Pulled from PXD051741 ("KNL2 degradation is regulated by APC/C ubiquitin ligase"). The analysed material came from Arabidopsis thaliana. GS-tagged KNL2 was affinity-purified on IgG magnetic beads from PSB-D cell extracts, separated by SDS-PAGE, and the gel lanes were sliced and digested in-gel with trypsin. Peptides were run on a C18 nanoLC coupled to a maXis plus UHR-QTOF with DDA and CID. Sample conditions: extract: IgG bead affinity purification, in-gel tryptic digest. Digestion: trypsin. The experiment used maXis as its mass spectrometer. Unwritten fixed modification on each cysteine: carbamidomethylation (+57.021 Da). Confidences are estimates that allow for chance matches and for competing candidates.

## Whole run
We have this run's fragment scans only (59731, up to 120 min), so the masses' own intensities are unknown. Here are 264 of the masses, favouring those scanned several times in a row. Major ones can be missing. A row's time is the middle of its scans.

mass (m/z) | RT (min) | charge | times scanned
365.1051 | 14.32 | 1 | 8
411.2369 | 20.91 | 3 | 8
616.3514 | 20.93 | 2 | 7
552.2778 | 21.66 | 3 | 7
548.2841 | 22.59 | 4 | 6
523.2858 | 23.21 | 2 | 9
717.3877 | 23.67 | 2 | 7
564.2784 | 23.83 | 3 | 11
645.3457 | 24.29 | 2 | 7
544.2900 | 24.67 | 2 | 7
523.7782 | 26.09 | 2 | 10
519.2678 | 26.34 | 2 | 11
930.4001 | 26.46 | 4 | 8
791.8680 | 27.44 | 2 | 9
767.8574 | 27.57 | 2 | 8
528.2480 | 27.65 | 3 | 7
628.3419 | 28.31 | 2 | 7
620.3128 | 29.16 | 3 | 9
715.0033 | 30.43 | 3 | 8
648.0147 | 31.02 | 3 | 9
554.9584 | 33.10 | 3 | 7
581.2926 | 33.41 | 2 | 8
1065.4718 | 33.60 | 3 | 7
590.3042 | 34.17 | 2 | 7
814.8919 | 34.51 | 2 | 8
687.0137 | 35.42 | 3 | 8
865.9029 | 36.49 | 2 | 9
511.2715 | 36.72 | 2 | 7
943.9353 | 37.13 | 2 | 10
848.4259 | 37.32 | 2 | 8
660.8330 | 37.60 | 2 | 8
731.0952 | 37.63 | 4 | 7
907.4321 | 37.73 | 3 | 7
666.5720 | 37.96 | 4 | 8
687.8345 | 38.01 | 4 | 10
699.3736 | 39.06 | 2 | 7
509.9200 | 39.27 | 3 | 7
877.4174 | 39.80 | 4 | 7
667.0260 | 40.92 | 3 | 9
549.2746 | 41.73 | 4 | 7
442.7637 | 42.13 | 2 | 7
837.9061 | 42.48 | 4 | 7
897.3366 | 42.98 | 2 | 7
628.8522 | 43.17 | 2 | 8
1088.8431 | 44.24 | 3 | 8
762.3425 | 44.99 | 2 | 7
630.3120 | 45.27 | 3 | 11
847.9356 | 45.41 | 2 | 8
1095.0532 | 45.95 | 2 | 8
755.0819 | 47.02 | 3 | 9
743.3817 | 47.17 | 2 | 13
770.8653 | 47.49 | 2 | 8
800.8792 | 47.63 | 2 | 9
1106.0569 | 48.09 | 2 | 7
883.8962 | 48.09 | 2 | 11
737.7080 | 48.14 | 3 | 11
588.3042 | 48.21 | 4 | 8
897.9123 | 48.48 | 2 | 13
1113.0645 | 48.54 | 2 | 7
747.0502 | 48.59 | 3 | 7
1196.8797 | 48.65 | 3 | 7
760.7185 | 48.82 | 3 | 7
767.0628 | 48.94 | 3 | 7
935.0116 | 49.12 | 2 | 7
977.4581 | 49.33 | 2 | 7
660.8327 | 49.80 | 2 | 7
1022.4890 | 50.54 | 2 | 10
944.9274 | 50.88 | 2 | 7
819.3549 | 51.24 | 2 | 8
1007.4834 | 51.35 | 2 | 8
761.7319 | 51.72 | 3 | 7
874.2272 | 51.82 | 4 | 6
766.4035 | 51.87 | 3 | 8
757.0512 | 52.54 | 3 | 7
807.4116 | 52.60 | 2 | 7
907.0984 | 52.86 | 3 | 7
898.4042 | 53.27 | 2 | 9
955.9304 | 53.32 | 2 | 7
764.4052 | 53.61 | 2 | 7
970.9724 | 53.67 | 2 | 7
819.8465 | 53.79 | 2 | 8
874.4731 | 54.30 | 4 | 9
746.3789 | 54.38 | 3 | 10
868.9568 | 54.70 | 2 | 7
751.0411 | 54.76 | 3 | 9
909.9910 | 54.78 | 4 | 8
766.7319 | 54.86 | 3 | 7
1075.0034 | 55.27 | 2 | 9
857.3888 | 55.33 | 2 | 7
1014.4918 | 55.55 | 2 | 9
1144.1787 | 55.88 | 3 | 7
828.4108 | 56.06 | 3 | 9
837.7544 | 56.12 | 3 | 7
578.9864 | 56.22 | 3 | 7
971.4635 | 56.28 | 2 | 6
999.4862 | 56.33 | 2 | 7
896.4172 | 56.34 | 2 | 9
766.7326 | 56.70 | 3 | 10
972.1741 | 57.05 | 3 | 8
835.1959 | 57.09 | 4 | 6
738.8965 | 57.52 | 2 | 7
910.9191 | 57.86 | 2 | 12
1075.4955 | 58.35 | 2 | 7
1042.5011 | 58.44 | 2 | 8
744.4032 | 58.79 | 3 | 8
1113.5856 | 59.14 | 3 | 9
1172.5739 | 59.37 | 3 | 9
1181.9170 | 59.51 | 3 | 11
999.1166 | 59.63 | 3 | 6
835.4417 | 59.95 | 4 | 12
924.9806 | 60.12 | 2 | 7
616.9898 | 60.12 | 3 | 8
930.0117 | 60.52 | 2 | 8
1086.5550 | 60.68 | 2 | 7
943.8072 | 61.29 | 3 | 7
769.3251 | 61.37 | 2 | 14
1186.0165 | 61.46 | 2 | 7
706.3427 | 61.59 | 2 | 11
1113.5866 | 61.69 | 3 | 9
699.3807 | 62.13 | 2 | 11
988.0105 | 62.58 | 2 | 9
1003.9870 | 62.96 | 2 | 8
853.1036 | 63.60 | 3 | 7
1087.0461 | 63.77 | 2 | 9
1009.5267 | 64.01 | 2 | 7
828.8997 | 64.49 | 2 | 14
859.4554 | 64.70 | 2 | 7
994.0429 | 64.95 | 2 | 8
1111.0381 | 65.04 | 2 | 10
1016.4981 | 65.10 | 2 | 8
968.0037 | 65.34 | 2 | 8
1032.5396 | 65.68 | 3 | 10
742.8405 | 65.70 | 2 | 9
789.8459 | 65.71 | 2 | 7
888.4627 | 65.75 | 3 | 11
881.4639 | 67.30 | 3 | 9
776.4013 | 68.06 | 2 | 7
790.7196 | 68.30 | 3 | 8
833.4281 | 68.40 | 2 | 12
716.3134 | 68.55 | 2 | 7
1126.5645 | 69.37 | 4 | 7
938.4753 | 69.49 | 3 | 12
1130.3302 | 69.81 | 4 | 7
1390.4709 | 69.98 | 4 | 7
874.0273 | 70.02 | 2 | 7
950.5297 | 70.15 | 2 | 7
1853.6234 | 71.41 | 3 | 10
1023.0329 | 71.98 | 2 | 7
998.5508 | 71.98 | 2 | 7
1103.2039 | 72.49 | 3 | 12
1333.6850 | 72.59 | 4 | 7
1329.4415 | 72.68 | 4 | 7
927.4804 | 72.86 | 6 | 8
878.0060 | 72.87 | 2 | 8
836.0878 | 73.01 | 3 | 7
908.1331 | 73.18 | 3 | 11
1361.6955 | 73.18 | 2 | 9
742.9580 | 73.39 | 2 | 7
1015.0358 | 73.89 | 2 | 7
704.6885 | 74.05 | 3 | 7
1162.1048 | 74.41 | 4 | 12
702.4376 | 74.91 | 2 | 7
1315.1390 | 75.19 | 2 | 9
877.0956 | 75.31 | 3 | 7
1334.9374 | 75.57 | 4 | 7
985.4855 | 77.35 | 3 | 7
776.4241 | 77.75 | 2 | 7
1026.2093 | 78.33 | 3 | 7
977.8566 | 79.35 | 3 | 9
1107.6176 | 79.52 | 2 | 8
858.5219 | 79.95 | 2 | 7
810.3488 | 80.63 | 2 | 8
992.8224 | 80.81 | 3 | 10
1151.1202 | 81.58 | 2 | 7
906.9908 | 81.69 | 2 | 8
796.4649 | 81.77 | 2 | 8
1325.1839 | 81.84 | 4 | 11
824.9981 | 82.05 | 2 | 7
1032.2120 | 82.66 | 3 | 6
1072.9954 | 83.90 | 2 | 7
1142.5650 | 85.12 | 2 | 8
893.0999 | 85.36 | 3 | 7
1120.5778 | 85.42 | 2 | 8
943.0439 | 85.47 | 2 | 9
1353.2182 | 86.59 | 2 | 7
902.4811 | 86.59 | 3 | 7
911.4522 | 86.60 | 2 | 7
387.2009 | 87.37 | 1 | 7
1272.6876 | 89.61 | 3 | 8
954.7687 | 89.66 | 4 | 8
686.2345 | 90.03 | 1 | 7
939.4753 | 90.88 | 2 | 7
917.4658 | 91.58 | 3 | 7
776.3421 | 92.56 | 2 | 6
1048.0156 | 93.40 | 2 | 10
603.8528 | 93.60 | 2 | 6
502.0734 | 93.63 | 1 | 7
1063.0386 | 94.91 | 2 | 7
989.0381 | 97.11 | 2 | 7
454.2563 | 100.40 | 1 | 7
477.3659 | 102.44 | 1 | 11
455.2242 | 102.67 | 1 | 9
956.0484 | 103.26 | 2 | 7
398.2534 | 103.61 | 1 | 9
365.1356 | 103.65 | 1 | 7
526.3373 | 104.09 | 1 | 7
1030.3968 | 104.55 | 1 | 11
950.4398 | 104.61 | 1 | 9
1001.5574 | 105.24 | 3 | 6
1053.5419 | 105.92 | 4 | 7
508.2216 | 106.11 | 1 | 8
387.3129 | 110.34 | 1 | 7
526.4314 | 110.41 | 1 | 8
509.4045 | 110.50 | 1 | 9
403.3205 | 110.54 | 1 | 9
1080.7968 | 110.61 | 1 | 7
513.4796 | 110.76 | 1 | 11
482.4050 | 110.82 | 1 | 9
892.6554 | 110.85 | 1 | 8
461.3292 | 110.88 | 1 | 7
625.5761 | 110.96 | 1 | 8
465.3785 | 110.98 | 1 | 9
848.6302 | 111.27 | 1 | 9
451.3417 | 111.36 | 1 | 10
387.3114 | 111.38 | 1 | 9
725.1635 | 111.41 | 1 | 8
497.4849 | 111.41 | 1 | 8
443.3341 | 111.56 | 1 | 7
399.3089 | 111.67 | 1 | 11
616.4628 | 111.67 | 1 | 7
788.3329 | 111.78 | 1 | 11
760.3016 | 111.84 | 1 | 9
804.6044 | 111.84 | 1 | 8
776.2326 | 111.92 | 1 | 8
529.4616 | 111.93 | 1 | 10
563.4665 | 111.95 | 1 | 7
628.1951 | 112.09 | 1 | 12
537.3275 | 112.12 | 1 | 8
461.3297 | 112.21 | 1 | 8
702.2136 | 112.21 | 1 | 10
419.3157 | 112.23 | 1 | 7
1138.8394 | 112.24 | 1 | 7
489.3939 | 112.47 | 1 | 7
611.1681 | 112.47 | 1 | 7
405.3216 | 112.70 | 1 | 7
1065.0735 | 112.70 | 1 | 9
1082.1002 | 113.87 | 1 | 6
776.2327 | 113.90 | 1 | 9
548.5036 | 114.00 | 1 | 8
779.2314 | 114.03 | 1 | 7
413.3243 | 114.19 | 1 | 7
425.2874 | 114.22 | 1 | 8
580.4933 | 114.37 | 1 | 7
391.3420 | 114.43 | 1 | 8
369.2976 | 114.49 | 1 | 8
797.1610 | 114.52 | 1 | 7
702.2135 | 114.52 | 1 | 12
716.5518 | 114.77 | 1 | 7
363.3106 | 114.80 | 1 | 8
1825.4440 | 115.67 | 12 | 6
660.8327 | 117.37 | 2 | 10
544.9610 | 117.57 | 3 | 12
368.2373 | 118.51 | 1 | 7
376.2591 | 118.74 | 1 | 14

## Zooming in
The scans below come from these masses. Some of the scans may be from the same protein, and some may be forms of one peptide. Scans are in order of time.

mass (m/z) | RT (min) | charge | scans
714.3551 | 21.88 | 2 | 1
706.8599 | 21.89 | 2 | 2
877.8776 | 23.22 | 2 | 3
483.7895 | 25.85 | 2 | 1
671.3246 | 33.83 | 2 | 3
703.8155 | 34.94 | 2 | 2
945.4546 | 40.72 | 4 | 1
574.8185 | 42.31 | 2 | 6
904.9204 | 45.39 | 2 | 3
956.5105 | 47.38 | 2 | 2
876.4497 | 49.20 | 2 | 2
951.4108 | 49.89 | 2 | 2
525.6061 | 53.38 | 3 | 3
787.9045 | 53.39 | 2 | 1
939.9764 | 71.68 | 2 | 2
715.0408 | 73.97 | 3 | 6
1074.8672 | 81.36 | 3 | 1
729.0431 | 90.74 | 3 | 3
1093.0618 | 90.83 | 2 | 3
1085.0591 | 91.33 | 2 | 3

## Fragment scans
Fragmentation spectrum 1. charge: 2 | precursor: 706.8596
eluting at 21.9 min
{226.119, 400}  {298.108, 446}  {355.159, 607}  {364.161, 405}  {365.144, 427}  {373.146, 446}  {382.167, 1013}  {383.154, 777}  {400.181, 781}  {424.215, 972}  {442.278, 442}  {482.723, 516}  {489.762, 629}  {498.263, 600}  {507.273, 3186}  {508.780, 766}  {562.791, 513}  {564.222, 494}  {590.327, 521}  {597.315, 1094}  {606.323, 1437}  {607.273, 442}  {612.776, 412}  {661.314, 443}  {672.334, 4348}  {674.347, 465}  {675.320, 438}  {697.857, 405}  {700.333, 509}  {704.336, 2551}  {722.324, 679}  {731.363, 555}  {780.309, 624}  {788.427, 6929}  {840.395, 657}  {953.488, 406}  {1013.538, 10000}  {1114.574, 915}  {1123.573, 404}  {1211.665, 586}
ID: SNPTPQPTSVAASR (0.90)
From: MINDY deubiquitinase domain-containing protein (AXX17_At4g13350, A0A178V076)
Peak labels:
mz,ion
590.327,y6
788.427,y8
1013.538,y10
507.273,y10++
606.323,y12++
400.181,b4
674.347,y7-NH3
498.263,y10-H2O++
597.315,y12-H2O++
383.154,b4-NH3
704.336,b7-H2O
697.857,precursor-H2O++
226.119,internal PQ

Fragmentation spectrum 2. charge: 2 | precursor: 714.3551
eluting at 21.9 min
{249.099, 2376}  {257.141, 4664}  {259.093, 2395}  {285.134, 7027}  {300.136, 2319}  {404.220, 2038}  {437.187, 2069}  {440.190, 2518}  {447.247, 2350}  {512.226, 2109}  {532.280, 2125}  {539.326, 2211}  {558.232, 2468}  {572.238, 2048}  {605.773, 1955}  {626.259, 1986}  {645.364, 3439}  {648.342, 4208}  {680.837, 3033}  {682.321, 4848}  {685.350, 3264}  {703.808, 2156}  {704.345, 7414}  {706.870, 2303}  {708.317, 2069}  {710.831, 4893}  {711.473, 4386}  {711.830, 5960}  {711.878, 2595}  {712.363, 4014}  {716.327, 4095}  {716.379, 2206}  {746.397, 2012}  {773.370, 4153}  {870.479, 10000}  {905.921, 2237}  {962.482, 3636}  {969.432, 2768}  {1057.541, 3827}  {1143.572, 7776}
ID: HFSGEPQQLQTR (0.90)
From: Protein FAR-RED ELONGATED HYPOCOTYL 3 (FHY3, Q9LIE5)
Peak labels:
mz,ion
404.220,y3
645.364,y5
870.479,y7
1143.572,y10
285.134,b2
558.232,b5
257.141,a2

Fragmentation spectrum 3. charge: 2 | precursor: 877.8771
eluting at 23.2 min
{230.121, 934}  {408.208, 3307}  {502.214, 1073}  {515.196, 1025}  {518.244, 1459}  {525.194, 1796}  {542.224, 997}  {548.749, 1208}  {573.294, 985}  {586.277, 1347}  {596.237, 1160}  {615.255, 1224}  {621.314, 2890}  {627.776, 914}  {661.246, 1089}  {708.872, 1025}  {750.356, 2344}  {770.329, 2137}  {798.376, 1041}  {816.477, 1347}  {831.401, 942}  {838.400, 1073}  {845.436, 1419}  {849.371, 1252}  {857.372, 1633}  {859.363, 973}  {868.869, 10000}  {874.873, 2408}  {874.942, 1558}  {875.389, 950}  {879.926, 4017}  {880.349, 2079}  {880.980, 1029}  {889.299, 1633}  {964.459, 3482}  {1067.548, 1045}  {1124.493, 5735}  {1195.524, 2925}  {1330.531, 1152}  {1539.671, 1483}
ID: QSGGETACDVENVSSSK (0.90)
From: MINDY deubiquitinase domain-containing protein (AXX17_At4g13350, A0A178V076)
Peak labels:
mz,ion
408.208,y4
621.314,y6
750.356,y7
964.459,y9
1124.493,y10
1195.524,y11
1539.671,y15
770.329,y15++
542.224,b6-H2O
889.299,b9-NH3
1330.531,b13-NH3
868.869,precursor-H2O++

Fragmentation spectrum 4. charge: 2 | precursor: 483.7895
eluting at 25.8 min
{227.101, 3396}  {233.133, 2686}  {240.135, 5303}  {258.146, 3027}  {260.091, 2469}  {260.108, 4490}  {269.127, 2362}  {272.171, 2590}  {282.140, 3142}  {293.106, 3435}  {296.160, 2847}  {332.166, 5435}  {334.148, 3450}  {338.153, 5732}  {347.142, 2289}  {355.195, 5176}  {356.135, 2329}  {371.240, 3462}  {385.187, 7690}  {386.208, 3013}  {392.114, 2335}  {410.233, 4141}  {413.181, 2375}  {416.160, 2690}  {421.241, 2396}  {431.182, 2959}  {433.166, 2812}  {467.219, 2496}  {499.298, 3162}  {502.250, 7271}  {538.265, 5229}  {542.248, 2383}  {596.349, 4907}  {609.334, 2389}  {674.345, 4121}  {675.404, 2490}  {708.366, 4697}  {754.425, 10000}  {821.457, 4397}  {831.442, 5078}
ID: LVTGPQVPR (0.99)
From: MINDY deubiquitinase domain-containing protein (AXX17_At4g13350, A0A178V076)
Peak labels:
mz,ion
272.171,y2
371.240,y3
499.298,y4
754.425,y7

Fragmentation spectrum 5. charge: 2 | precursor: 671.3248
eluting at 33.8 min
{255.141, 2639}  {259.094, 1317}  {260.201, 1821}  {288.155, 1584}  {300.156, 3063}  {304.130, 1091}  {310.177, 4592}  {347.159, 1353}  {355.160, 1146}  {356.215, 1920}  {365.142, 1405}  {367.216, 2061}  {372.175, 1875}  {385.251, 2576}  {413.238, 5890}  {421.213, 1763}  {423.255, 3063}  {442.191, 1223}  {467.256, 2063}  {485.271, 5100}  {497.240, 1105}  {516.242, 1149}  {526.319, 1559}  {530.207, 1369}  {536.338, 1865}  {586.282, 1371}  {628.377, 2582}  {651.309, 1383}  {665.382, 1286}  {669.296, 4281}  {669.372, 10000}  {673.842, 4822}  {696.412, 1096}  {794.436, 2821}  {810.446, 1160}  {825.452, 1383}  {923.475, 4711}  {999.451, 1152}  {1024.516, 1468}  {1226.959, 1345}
ID: ESTTEEEILYK (0.99)
From: MINDY deubiquitinase domain-containing protein (AXX17_At4g13350, A0A178V076)
Peak labels:
mz,ion
310.177,y2
423.255,y3
536.338,y4
665.382,y5
794.436,y6
923.475,y7
1024.516,y8
530.207,b5-H2O
356.215,internal EIL
372.175,internal EEI

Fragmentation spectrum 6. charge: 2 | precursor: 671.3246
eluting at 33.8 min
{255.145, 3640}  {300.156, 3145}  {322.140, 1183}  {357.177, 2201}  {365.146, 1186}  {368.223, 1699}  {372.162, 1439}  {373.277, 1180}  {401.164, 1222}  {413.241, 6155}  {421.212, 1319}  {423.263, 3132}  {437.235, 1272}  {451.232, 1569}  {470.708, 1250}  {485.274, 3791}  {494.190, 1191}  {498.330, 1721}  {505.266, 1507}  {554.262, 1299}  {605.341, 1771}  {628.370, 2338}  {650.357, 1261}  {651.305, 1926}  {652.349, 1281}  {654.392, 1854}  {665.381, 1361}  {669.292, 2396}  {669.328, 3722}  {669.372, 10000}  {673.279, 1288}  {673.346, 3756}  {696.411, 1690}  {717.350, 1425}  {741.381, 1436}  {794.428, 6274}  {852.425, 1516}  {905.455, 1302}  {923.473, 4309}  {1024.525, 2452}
Same precursor as scan 5 and at about the same time. The peaks in common include that scan's y3, y5, y6, y7 and y8.
ID: ESTTEEEILYK (0.99)
From: MINDY deubiquitinase domain-containing protein (AXX17_At4g13350, A0A178V076)
Peak labels:
mz,ion
423.263,y3
665.381,y5
794.428,y6
923.473,y7
1024.525,y8
905.455,y7-H2O
401.164,b4-H2O

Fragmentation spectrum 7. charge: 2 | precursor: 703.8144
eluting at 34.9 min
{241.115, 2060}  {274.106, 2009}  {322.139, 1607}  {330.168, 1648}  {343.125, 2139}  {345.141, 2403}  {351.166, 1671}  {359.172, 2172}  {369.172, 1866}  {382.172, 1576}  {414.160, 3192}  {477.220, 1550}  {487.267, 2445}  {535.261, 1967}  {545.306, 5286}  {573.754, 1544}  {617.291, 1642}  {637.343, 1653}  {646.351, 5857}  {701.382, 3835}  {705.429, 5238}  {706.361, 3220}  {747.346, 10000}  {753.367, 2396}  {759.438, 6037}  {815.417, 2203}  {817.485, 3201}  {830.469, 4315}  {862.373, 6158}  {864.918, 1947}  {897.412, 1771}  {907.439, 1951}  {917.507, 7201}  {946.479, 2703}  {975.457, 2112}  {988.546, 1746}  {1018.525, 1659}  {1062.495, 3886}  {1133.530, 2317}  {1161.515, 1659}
ID: SDAASIDPDLSCR (0.99)
From: MINDY deubiquitinase domain-containing protein (AXX17_At4g13350, A0A178V076)
Peak labels:
mz,ion
535.261,y4
747.346,y6
862.373,y7
975.457,y8
1062.495,y9
1133.530,y10
274.106,b3
345.141,b4
414.160,b5-H2O

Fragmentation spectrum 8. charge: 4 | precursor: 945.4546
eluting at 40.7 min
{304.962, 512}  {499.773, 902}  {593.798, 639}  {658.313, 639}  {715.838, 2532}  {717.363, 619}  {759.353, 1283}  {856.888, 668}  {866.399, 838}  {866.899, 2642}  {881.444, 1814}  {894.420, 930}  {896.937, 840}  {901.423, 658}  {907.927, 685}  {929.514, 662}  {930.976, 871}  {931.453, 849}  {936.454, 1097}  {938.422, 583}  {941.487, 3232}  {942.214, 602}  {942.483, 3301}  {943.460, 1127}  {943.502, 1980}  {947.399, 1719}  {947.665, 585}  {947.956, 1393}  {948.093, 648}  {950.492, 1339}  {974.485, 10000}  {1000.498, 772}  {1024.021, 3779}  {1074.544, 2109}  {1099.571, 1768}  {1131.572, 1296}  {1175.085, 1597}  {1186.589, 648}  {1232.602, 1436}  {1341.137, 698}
ID: LAETQDKDVVSEDSNTVSVYNQWTAPQTSGQRPK (0.90)
From: Acyl-CoA-binding domain-containing protein 4 (ACBP4, Q9MA55)
Peak labels:
mz,ion
499.773,y9++
881.444,y15++
930.976,y16++
974.485,y17++
1024.021,y18++
1074.544,y19++
1131.572,y20++
1175.085,y21++
1232.602,y22++
658.313,b6
901.423,b8
1000.498,b9
1099.571,b10
1186.589,b11
593.798,b11++
715.838,b13++
759.353,b14++
866.899,b16++
907.927,b17-NH3++

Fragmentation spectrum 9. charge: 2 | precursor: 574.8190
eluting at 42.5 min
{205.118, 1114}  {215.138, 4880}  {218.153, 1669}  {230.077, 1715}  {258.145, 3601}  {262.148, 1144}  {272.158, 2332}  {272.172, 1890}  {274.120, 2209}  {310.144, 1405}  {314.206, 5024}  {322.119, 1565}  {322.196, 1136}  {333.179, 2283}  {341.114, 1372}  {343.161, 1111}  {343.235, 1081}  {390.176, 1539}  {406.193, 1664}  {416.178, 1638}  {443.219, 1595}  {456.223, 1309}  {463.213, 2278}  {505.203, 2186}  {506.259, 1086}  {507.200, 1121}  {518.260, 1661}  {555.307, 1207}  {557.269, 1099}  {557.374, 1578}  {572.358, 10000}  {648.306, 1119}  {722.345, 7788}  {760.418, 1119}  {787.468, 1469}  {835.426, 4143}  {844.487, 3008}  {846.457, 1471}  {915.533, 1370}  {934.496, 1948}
ID: TLVIFGGQDAK (0.99)
From: Acyl-CoA-binding domain-containing protein 4 (ACBP4, Q9MA55)
Peak labels:
mz,ion
218.153,y2
333.179,y3
518.260,y5
722.345,y7
835.426,y8
934.496,y9
215.138,b2
314.206,b3
443.219,y4-H2O
557.269,y6-H2O
390.176,internal FGGQ

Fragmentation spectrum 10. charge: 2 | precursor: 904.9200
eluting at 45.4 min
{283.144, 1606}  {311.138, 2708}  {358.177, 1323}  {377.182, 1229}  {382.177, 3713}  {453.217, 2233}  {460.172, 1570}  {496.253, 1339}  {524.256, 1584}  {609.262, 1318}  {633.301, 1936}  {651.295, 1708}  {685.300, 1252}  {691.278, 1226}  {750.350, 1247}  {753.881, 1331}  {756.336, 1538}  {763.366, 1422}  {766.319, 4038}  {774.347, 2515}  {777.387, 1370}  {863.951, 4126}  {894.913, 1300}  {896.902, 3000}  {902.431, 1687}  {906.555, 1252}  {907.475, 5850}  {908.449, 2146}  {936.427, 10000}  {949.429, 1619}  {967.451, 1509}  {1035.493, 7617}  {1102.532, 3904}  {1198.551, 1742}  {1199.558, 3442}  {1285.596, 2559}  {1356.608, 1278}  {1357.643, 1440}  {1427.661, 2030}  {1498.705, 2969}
ID: FYAAASYVGLDGSDSSAK (0.99)
From: Acyl-CoA-binding domain-containing protein 4 (ACBP4, Q9MA55)
Peak labels:
mz,ion
651.295,y7
766.319,y8
936.427,y10
1035.493,y11
1198.551,y12
1285.596,y13
1356.608,y14
1427.661,y15
1498.705,y16
311.138,b2
382.177,b3
453.217,b4
524.256,b5
774.347,b7
756.336,b7-H2O
283.144,a2
496.253,a5
377.182,internal YAAA

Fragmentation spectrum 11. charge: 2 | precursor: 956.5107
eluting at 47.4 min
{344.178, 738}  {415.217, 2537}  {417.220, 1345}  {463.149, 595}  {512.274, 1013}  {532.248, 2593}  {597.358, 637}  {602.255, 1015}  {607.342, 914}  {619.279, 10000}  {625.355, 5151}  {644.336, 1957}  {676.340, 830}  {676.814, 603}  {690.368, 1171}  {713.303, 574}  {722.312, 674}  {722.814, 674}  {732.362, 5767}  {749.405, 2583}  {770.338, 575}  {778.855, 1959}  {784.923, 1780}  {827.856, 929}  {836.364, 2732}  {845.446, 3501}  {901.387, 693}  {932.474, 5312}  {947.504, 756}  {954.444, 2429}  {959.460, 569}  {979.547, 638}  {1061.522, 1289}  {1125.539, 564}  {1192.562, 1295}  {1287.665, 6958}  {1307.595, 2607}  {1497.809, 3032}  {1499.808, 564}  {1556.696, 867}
ID: TLEAPLPGSLSAVNNATTR (0.90)
From: Acyl-CoA-binding domain-containing protein 4 (ACBP4, Q9MA55)
Peak labels:
mz,ion
676.340,y6
1287.665,y13
644.336,y13++
1497.809,y15
749.405,y15++
784.923,y16++
344.178,b3
415.217,b4
512.274,b5
625.355,b6
979.547,b10
607.342,b6-H2O
597.358,a6
947.504,precursor-H2O++
Probable second peptide in the scan: VAMTHPM(ox)AVTNCNIDMESLISDQNR (3+, m/z 955.10): y3 417.220, y4 532.248, y5 619.279, y6 732.362, y7 845.446, y8 932.474, y9 1061.522, y10 1192.562, y11 1307.595, b14 1556.696

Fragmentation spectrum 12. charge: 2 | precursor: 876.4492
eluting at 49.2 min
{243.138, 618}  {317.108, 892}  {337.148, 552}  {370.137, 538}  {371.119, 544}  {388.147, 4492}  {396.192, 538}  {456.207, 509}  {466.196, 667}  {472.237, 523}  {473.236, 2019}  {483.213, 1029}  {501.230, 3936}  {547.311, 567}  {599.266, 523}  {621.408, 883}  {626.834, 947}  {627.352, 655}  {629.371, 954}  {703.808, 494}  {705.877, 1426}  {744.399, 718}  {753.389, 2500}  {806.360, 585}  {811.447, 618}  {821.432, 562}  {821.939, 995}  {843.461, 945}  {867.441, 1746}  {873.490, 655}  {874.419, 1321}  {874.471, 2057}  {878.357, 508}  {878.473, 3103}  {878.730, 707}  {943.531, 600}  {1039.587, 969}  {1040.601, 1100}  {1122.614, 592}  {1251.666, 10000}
ID: ASNDIPDPVVDVQINR (0.90)
From: Acyl-CoA-binding domain-containing protein 4 (ACBP4, Q9MA55)
Peak labels:
mz,ion
629.371,y5
744.399,y6
843.461,y7
1039.587,y9
1251.666,y11
388.147,b4
501.230,b5
370.137,b4-H2O
371.119,b4-NH3
483.213,b5-H2O
473.236,a5
867.441,precursor-H2O++
317.108,internal SND

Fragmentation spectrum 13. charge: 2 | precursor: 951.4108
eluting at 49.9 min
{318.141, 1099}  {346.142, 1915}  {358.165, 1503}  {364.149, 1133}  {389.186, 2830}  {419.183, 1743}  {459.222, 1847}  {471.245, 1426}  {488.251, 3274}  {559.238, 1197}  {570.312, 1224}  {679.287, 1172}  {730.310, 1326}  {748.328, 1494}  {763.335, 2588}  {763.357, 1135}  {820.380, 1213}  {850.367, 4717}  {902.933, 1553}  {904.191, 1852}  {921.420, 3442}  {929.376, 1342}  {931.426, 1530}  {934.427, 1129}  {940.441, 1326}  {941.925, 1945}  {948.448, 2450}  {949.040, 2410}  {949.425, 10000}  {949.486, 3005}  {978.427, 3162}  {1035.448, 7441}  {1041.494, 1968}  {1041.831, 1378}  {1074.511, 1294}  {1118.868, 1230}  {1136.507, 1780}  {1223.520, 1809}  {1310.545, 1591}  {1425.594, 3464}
ID: DFTIDSSTGGASGTWDER (0.99)
From: MINDY deubiquitinase domain-containing protein (AXX17_At4g13350, A0A178V076)
Peak labels:
mz,ion
419.183,y3
763.335,y6
850.367,y7
921.420,y8
978.427,y9
1035.448,y10
1136.507,y11
1223.520,y12
1310.545,y13
1425.594,y14
364.149,b3
679.287,b6
346.142,b3-H2O
459.222,b4-H2O
748.328,b7-H2O

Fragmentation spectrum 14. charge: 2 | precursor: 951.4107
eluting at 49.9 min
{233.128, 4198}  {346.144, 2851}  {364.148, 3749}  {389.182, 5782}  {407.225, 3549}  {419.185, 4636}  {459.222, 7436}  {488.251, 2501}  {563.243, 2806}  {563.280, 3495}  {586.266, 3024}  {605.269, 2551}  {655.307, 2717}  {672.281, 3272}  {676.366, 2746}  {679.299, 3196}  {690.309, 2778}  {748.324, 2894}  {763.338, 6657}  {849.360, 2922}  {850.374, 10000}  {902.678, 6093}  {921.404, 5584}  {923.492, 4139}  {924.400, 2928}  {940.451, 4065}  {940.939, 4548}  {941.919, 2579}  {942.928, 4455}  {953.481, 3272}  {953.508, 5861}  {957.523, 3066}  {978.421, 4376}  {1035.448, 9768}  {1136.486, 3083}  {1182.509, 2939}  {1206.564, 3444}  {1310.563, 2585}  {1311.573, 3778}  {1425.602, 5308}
The same precursor as scan 13 and at about the same time. The peaks in common include scan 13's y6, y7, y8, y9, y10, y11, y13 and y14.
ID: DFTIDSSTGGASGTWDER (0.99)
From: MINDY deubiquitinase domain-containing protein (AXX17_At4g13350, A0A178V076)
Peak labels:
mz,ion
419.185,y3
605.269,y4
763.338,y6
850.374,y7
921.404,y8
978.421,y9
1035.448,y10
1136.486,y11
1310.563,y13
1425.602,y14
364.148,b3
679.299,b6
924.400,b9
346.144,b3-H2O
459.222,b4-H2O
748.324,b7-H2O
849.360,b8-H2O
1311.573,y13 13C

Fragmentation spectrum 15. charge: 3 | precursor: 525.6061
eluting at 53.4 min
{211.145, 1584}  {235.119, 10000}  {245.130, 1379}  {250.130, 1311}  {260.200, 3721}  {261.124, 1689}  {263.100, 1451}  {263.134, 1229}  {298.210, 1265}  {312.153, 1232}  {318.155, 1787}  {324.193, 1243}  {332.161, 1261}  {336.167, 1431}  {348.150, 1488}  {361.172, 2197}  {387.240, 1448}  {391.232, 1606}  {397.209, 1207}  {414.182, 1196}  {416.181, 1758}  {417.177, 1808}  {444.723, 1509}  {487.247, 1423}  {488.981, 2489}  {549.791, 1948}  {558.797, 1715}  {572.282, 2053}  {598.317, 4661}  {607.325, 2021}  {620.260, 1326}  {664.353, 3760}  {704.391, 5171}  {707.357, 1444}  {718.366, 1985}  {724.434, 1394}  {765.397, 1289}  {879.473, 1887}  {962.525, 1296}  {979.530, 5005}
ID: VFDPHTITWSMLK (0.99)
From: Acyl-CoA-binding domain-containing protein 4 (ACBP4, Q9MA55)
Peak labels:
mz,ion
260.200,y2
391.232,y3
664.353,y5
765.397,y6
979.530,y8
558.797,y9++
607.325,y10++
549.791,y9-H2O++
598.317,y10-H2O++
318.155,internal PHT-H2O
336.167,internal PHT

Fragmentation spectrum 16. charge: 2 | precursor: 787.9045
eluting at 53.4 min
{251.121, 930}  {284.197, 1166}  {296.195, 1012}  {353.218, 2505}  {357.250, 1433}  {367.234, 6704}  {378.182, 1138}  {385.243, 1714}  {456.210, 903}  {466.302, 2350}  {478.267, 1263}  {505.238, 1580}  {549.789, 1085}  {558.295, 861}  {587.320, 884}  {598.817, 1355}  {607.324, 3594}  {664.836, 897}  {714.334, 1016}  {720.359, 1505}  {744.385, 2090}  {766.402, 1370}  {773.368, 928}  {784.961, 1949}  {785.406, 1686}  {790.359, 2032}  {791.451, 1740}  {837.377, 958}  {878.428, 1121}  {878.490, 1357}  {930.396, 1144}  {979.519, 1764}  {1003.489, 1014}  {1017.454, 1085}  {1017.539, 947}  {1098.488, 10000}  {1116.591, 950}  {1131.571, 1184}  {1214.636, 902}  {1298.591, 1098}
ID: VFDPHTITWSMLK (0.99)
From: Acyl-CoA-binding domain-containing protein 4 (ACBP4, Q9MA55)
Peak labels:
mz,ion
478.267,y4
878.490,y7
979.519,y8
1116.591,y9
607.324,y10++
664.836,y11++
549.789,y9-H2O++
598.817,y10-NH3++

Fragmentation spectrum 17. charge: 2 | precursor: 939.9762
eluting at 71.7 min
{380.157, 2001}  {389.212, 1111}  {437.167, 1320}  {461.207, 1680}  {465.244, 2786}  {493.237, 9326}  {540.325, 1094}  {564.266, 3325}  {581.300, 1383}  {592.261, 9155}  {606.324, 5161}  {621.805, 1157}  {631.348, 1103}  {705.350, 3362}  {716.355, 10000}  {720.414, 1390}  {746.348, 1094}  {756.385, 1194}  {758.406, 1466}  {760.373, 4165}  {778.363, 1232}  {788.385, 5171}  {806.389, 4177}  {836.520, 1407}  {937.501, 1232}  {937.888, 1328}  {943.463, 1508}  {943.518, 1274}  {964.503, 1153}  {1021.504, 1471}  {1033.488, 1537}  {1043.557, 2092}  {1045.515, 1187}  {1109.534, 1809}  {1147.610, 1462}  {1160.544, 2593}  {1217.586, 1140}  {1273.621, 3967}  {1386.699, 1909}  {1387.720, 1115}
ID: (pyro)-QGPNILLDDTLPTEVDR (0.90)
From: 110 kDa U5 small nuclear ribonucleoprotein component CLO (CLO, Q9LNC5)
Peak labels:
mz,ion
389.212,y3
716.355,y6
1045.515,y9
1160.544,y10
1273.621,y11
1386.699,y12
380.157,b4
493.237,b5
606.324,b6
1033.488,b10-NH3
465.244,a5

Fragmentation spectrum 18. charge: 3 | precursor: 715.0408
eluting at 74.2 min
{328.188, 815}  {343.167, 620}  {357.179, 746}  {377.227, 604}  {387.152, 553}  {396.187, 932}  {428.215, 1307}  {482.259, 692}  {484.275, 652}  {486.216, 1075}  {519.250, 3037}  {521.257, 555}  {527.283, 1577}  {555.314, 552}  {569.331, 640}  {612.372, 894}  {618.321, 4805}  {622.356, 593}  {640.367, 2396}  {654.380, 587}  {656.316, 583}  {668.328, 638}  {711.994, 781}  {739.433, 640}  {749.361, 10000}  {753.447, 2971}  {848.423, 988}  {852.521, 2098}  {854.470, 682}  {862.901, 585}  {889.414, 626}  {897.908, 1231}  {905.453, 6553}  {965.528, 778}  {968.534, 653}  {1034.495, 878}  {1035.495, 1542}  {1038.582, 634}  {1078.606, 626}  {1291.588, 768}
ID: LADGAVLIVDAAEGVMVNTER (0.99)
From: 110 kDa U5 small nuclear ribonucleoprotein component CLO (CLO, Q9LNC5)
Peak labels:
mz,ion
519.250,y4
618.321,y5
749.361,y6
848.423,y7
905.453,y8
1034.495,y9
1291.588,y12
357.179,b4
428.215,b5
527.283,b6
640.367,b7
753.447,b8
852.521,b9
1038.582,b11
622.356,b7-H2O
612.372,a7
328.188,internal IVD
387.152,internal DAAE

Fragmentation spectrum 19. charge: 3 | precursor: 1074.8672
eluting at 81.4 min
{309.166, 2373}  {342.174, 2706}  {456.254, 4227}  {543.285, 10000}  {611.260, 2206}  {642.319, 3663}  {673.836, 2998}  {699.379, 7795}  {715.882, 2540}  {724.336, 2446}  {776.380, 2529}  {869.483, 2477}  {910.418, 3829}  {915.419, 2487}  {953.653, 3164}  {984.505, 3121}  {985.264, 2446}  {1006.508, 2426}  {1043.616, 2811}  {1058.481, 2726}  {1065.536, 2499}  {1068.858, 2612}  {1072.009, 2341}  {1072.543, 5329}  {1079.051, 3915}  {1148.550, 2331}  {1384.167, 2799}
ID: SLLNDLHILDLDTMTWDEIDAVGVSPSPR (0.60)
From: Acyl-CoA-binding domain-containing protein 4 (ACBP4, Q9MA55), if the peptide is right
Peak labels:
mz,ion
456.254,y4
699.379,y7
869.483,y9
984.505,y10
543.285,b5
1384.167,b25++
342.174,y3-NH3
776.380,b7-NH3
1068.858,precursor-H2O+++

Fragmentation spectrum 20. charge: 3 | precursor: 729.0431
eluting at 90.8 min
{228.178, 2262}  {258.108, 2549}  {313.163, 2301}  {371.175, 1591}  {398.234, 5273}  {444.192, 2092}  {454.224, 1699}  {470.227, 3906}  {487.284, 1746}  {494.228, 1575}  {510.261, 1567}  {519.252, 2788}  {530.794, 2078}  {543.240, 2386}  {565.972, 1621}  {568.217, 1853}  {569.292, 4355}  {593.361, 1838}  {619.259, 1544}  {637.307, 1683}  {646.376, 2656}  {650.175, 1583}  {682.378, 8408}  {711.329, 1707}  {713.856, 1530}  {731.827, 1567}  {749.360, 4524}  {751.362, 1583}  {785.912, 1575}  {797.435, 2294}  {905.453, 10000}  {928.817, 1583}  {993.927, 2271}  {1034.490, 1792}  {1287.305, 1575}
ID: (ac)-LADGAVLIVDAAEGVMVNTER (0.40)
From: 110 kDa U5 small nuclear ribonucleoprotein component CLO (CLO, Q9LNC5), if the peptide is right
Peak labels:
mz,ion
519.252,y4
749.360,y6
905.453,y8
1034.490,y9
470.227,b5
569.292,b6
682.378,b7
258.108,internal DAA

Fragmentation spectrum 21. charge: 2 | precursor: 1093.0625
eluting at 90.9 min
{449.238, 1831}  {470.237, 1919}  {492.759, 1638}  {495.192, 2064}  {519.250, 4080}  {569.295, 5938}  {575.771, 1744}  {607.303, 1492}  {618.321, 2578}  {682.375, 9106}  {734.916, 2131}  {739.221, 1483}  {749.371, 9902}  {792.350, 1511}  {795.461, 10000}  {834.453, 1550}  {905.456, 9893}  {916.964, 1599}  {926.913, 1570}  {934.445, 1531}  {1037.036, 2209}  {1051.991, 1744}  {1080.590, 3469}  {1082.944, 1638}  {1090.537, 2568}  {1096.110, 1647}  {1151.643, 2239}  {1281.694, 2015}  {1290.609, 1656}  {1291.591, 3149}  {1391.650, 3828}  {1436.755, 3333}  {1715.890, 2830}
Compared with scan 18, the neutral mass is about 42.01 Da heavier. Shared peaks include that scan's y4, y5, y6, y8 and y12. Shifted by that mass: that scan's b6 to 569.295, b7 to 682.375, b8 to 795.461, b11 to 1080.590.
ID: (ac)-LADGAVLIVDAAEGVMVNTER (0.90)
From: 110 kDa U5 small nuclear ribonucleoprotein component CLO (CLO, Q9LNC5)
Peak labels:
mz,ion
519.250,y4
618.321,y5
749.371,y6
905.456,y8
1291.591,y12
1715.890,y16
569.295,b6
682.375,b7
795.461,b8
1080.590,b11
1151.643,b12
1436.755,b15

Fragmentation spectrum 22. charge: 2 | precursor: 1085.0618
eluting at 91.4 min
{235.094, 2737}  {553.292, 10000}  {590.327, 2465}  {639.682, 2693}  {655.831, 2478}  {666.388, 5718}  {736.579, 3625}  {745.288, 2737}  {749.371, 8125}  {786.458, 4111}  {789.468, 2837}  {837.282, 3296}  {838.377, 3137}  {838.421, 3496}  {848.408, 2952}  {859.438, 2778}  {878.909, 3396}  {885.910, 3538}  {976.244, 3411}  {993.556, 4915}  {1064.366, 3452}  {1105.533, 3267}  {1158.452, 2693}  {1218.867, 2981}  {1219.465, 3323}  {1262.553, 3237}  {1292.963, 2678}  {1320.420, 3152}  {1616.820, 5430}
ID: (+26)-LADGAVLIVDAAEGVMVNTER (0.35)
From: 110 kDa U5 small nuclear ribonucleoprotein component CLO (CLO, Q9LNC5), if the peptide is right
Peak labels:
mz,ion
749.371,y6
1105.533,y10
1616.820,y15
553.292,b6
666.388,b7
993.556,b10

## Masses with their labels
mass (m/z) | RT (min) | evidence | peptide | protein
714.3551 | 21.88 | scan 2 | HFSGEPQQLQTR | FHY3
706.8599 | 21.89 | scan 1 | SNPTPQPTSVAASR | MINDY deubiquitinase domain-containing protein (A0A178V076)
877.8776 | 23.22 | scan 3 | QSGGETACDVENVSSSK | MINDY deubiquitinase domain-containing protein (A0A178V076)
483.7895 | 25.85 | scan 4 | LVTGPQVPR | MINDY deubiquitinase domain-containing protein (A0A178V076)
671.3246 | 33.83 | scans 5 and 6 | ESTTEEEILYK | MINDY deubiquitinase domain-containing protein (A0A178V076)
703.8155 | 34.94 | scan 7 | SDAASIDPDLSCR | MINDY deubiquitinase domain-containing protein (A0A178V076)
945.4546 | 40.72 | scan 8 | LAETQDKDVVSEDSNTVSVYNQWTAPQTSGQRPK | ACBP4
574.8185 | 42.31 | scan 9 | TLVIFGGQDAK | ACBP4
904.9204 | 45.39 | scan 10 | FYAAASYVGLDGSDSSAK | ACBP4
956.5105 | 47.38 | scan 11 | TLEAPLPGSLSAVNNATTR | ACBP4
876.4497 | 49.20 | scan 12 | ASNDIPDPVVDVQINR | ACBP4
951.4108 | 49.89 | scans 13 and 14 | DFTIDSSTGGASGTWDER | MINDY deubiquitinase domain-containing protein (A0A178V076)
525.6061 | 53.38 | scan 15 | VFDPHTITWSMLK | ACBP4
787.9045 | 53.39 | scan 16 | VFDPHTITWSMLK | ACBP4
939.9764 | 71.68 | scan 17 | (pyro)-QGPNILLDDTLPTEVDR | CLO
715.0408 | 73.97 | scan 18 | LADGAVLIVDAAEGVMVNTER | CLO
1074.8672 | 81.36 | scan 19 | SLLNDLHILDLDTMTWDEIDAVGVSPSPR (uncertain) | ACBP4, if the peptide is right
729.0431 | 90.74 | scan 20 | (ac)-LADGAVLIVDAAEGVMVNTER (only a guess) | CLO, if the peptide is right
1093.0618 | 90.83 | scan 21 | (ac)-LADGAVLIVDAAEGVMVNTER | CLO
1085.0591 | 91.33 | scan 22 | (+26)-LADGAVLIVDAAEGVMVNTER (only a guess) | CLO, if the peptide is right

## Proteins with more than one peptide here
- Scans 1, 3, 4, 5, 6, 7, 13 and 14: 6 peptides of MINDY deubiquitinase domain-containing protein (AXX17_At4g13350, A0A178V076). These scans cover residues 29-39, 349-365, 399-411, 570-587 and 632-654 of its 682 residues.
- Scans 8, 9, 10, 11, 12, 15 and 16: 6 peptides of Acyl-CoA-binding domain-containing protein 4 (ACBP4, Q9MA55). These scans cover residues 16-33, 108-123, 149-182, 274-286, 306-316 and 493-511 of its 668 residues. Scan 19 may belong here too.
- Scans 17, 18 and 21: 2 peptides of 110 kDa U5 small nuclear ribonucleoprotein component CLO (CLO, Q9LNC5). These scans cover residues 232-252 and 754-770 of its 987 residues. Scans 20 and 22 may belong here too.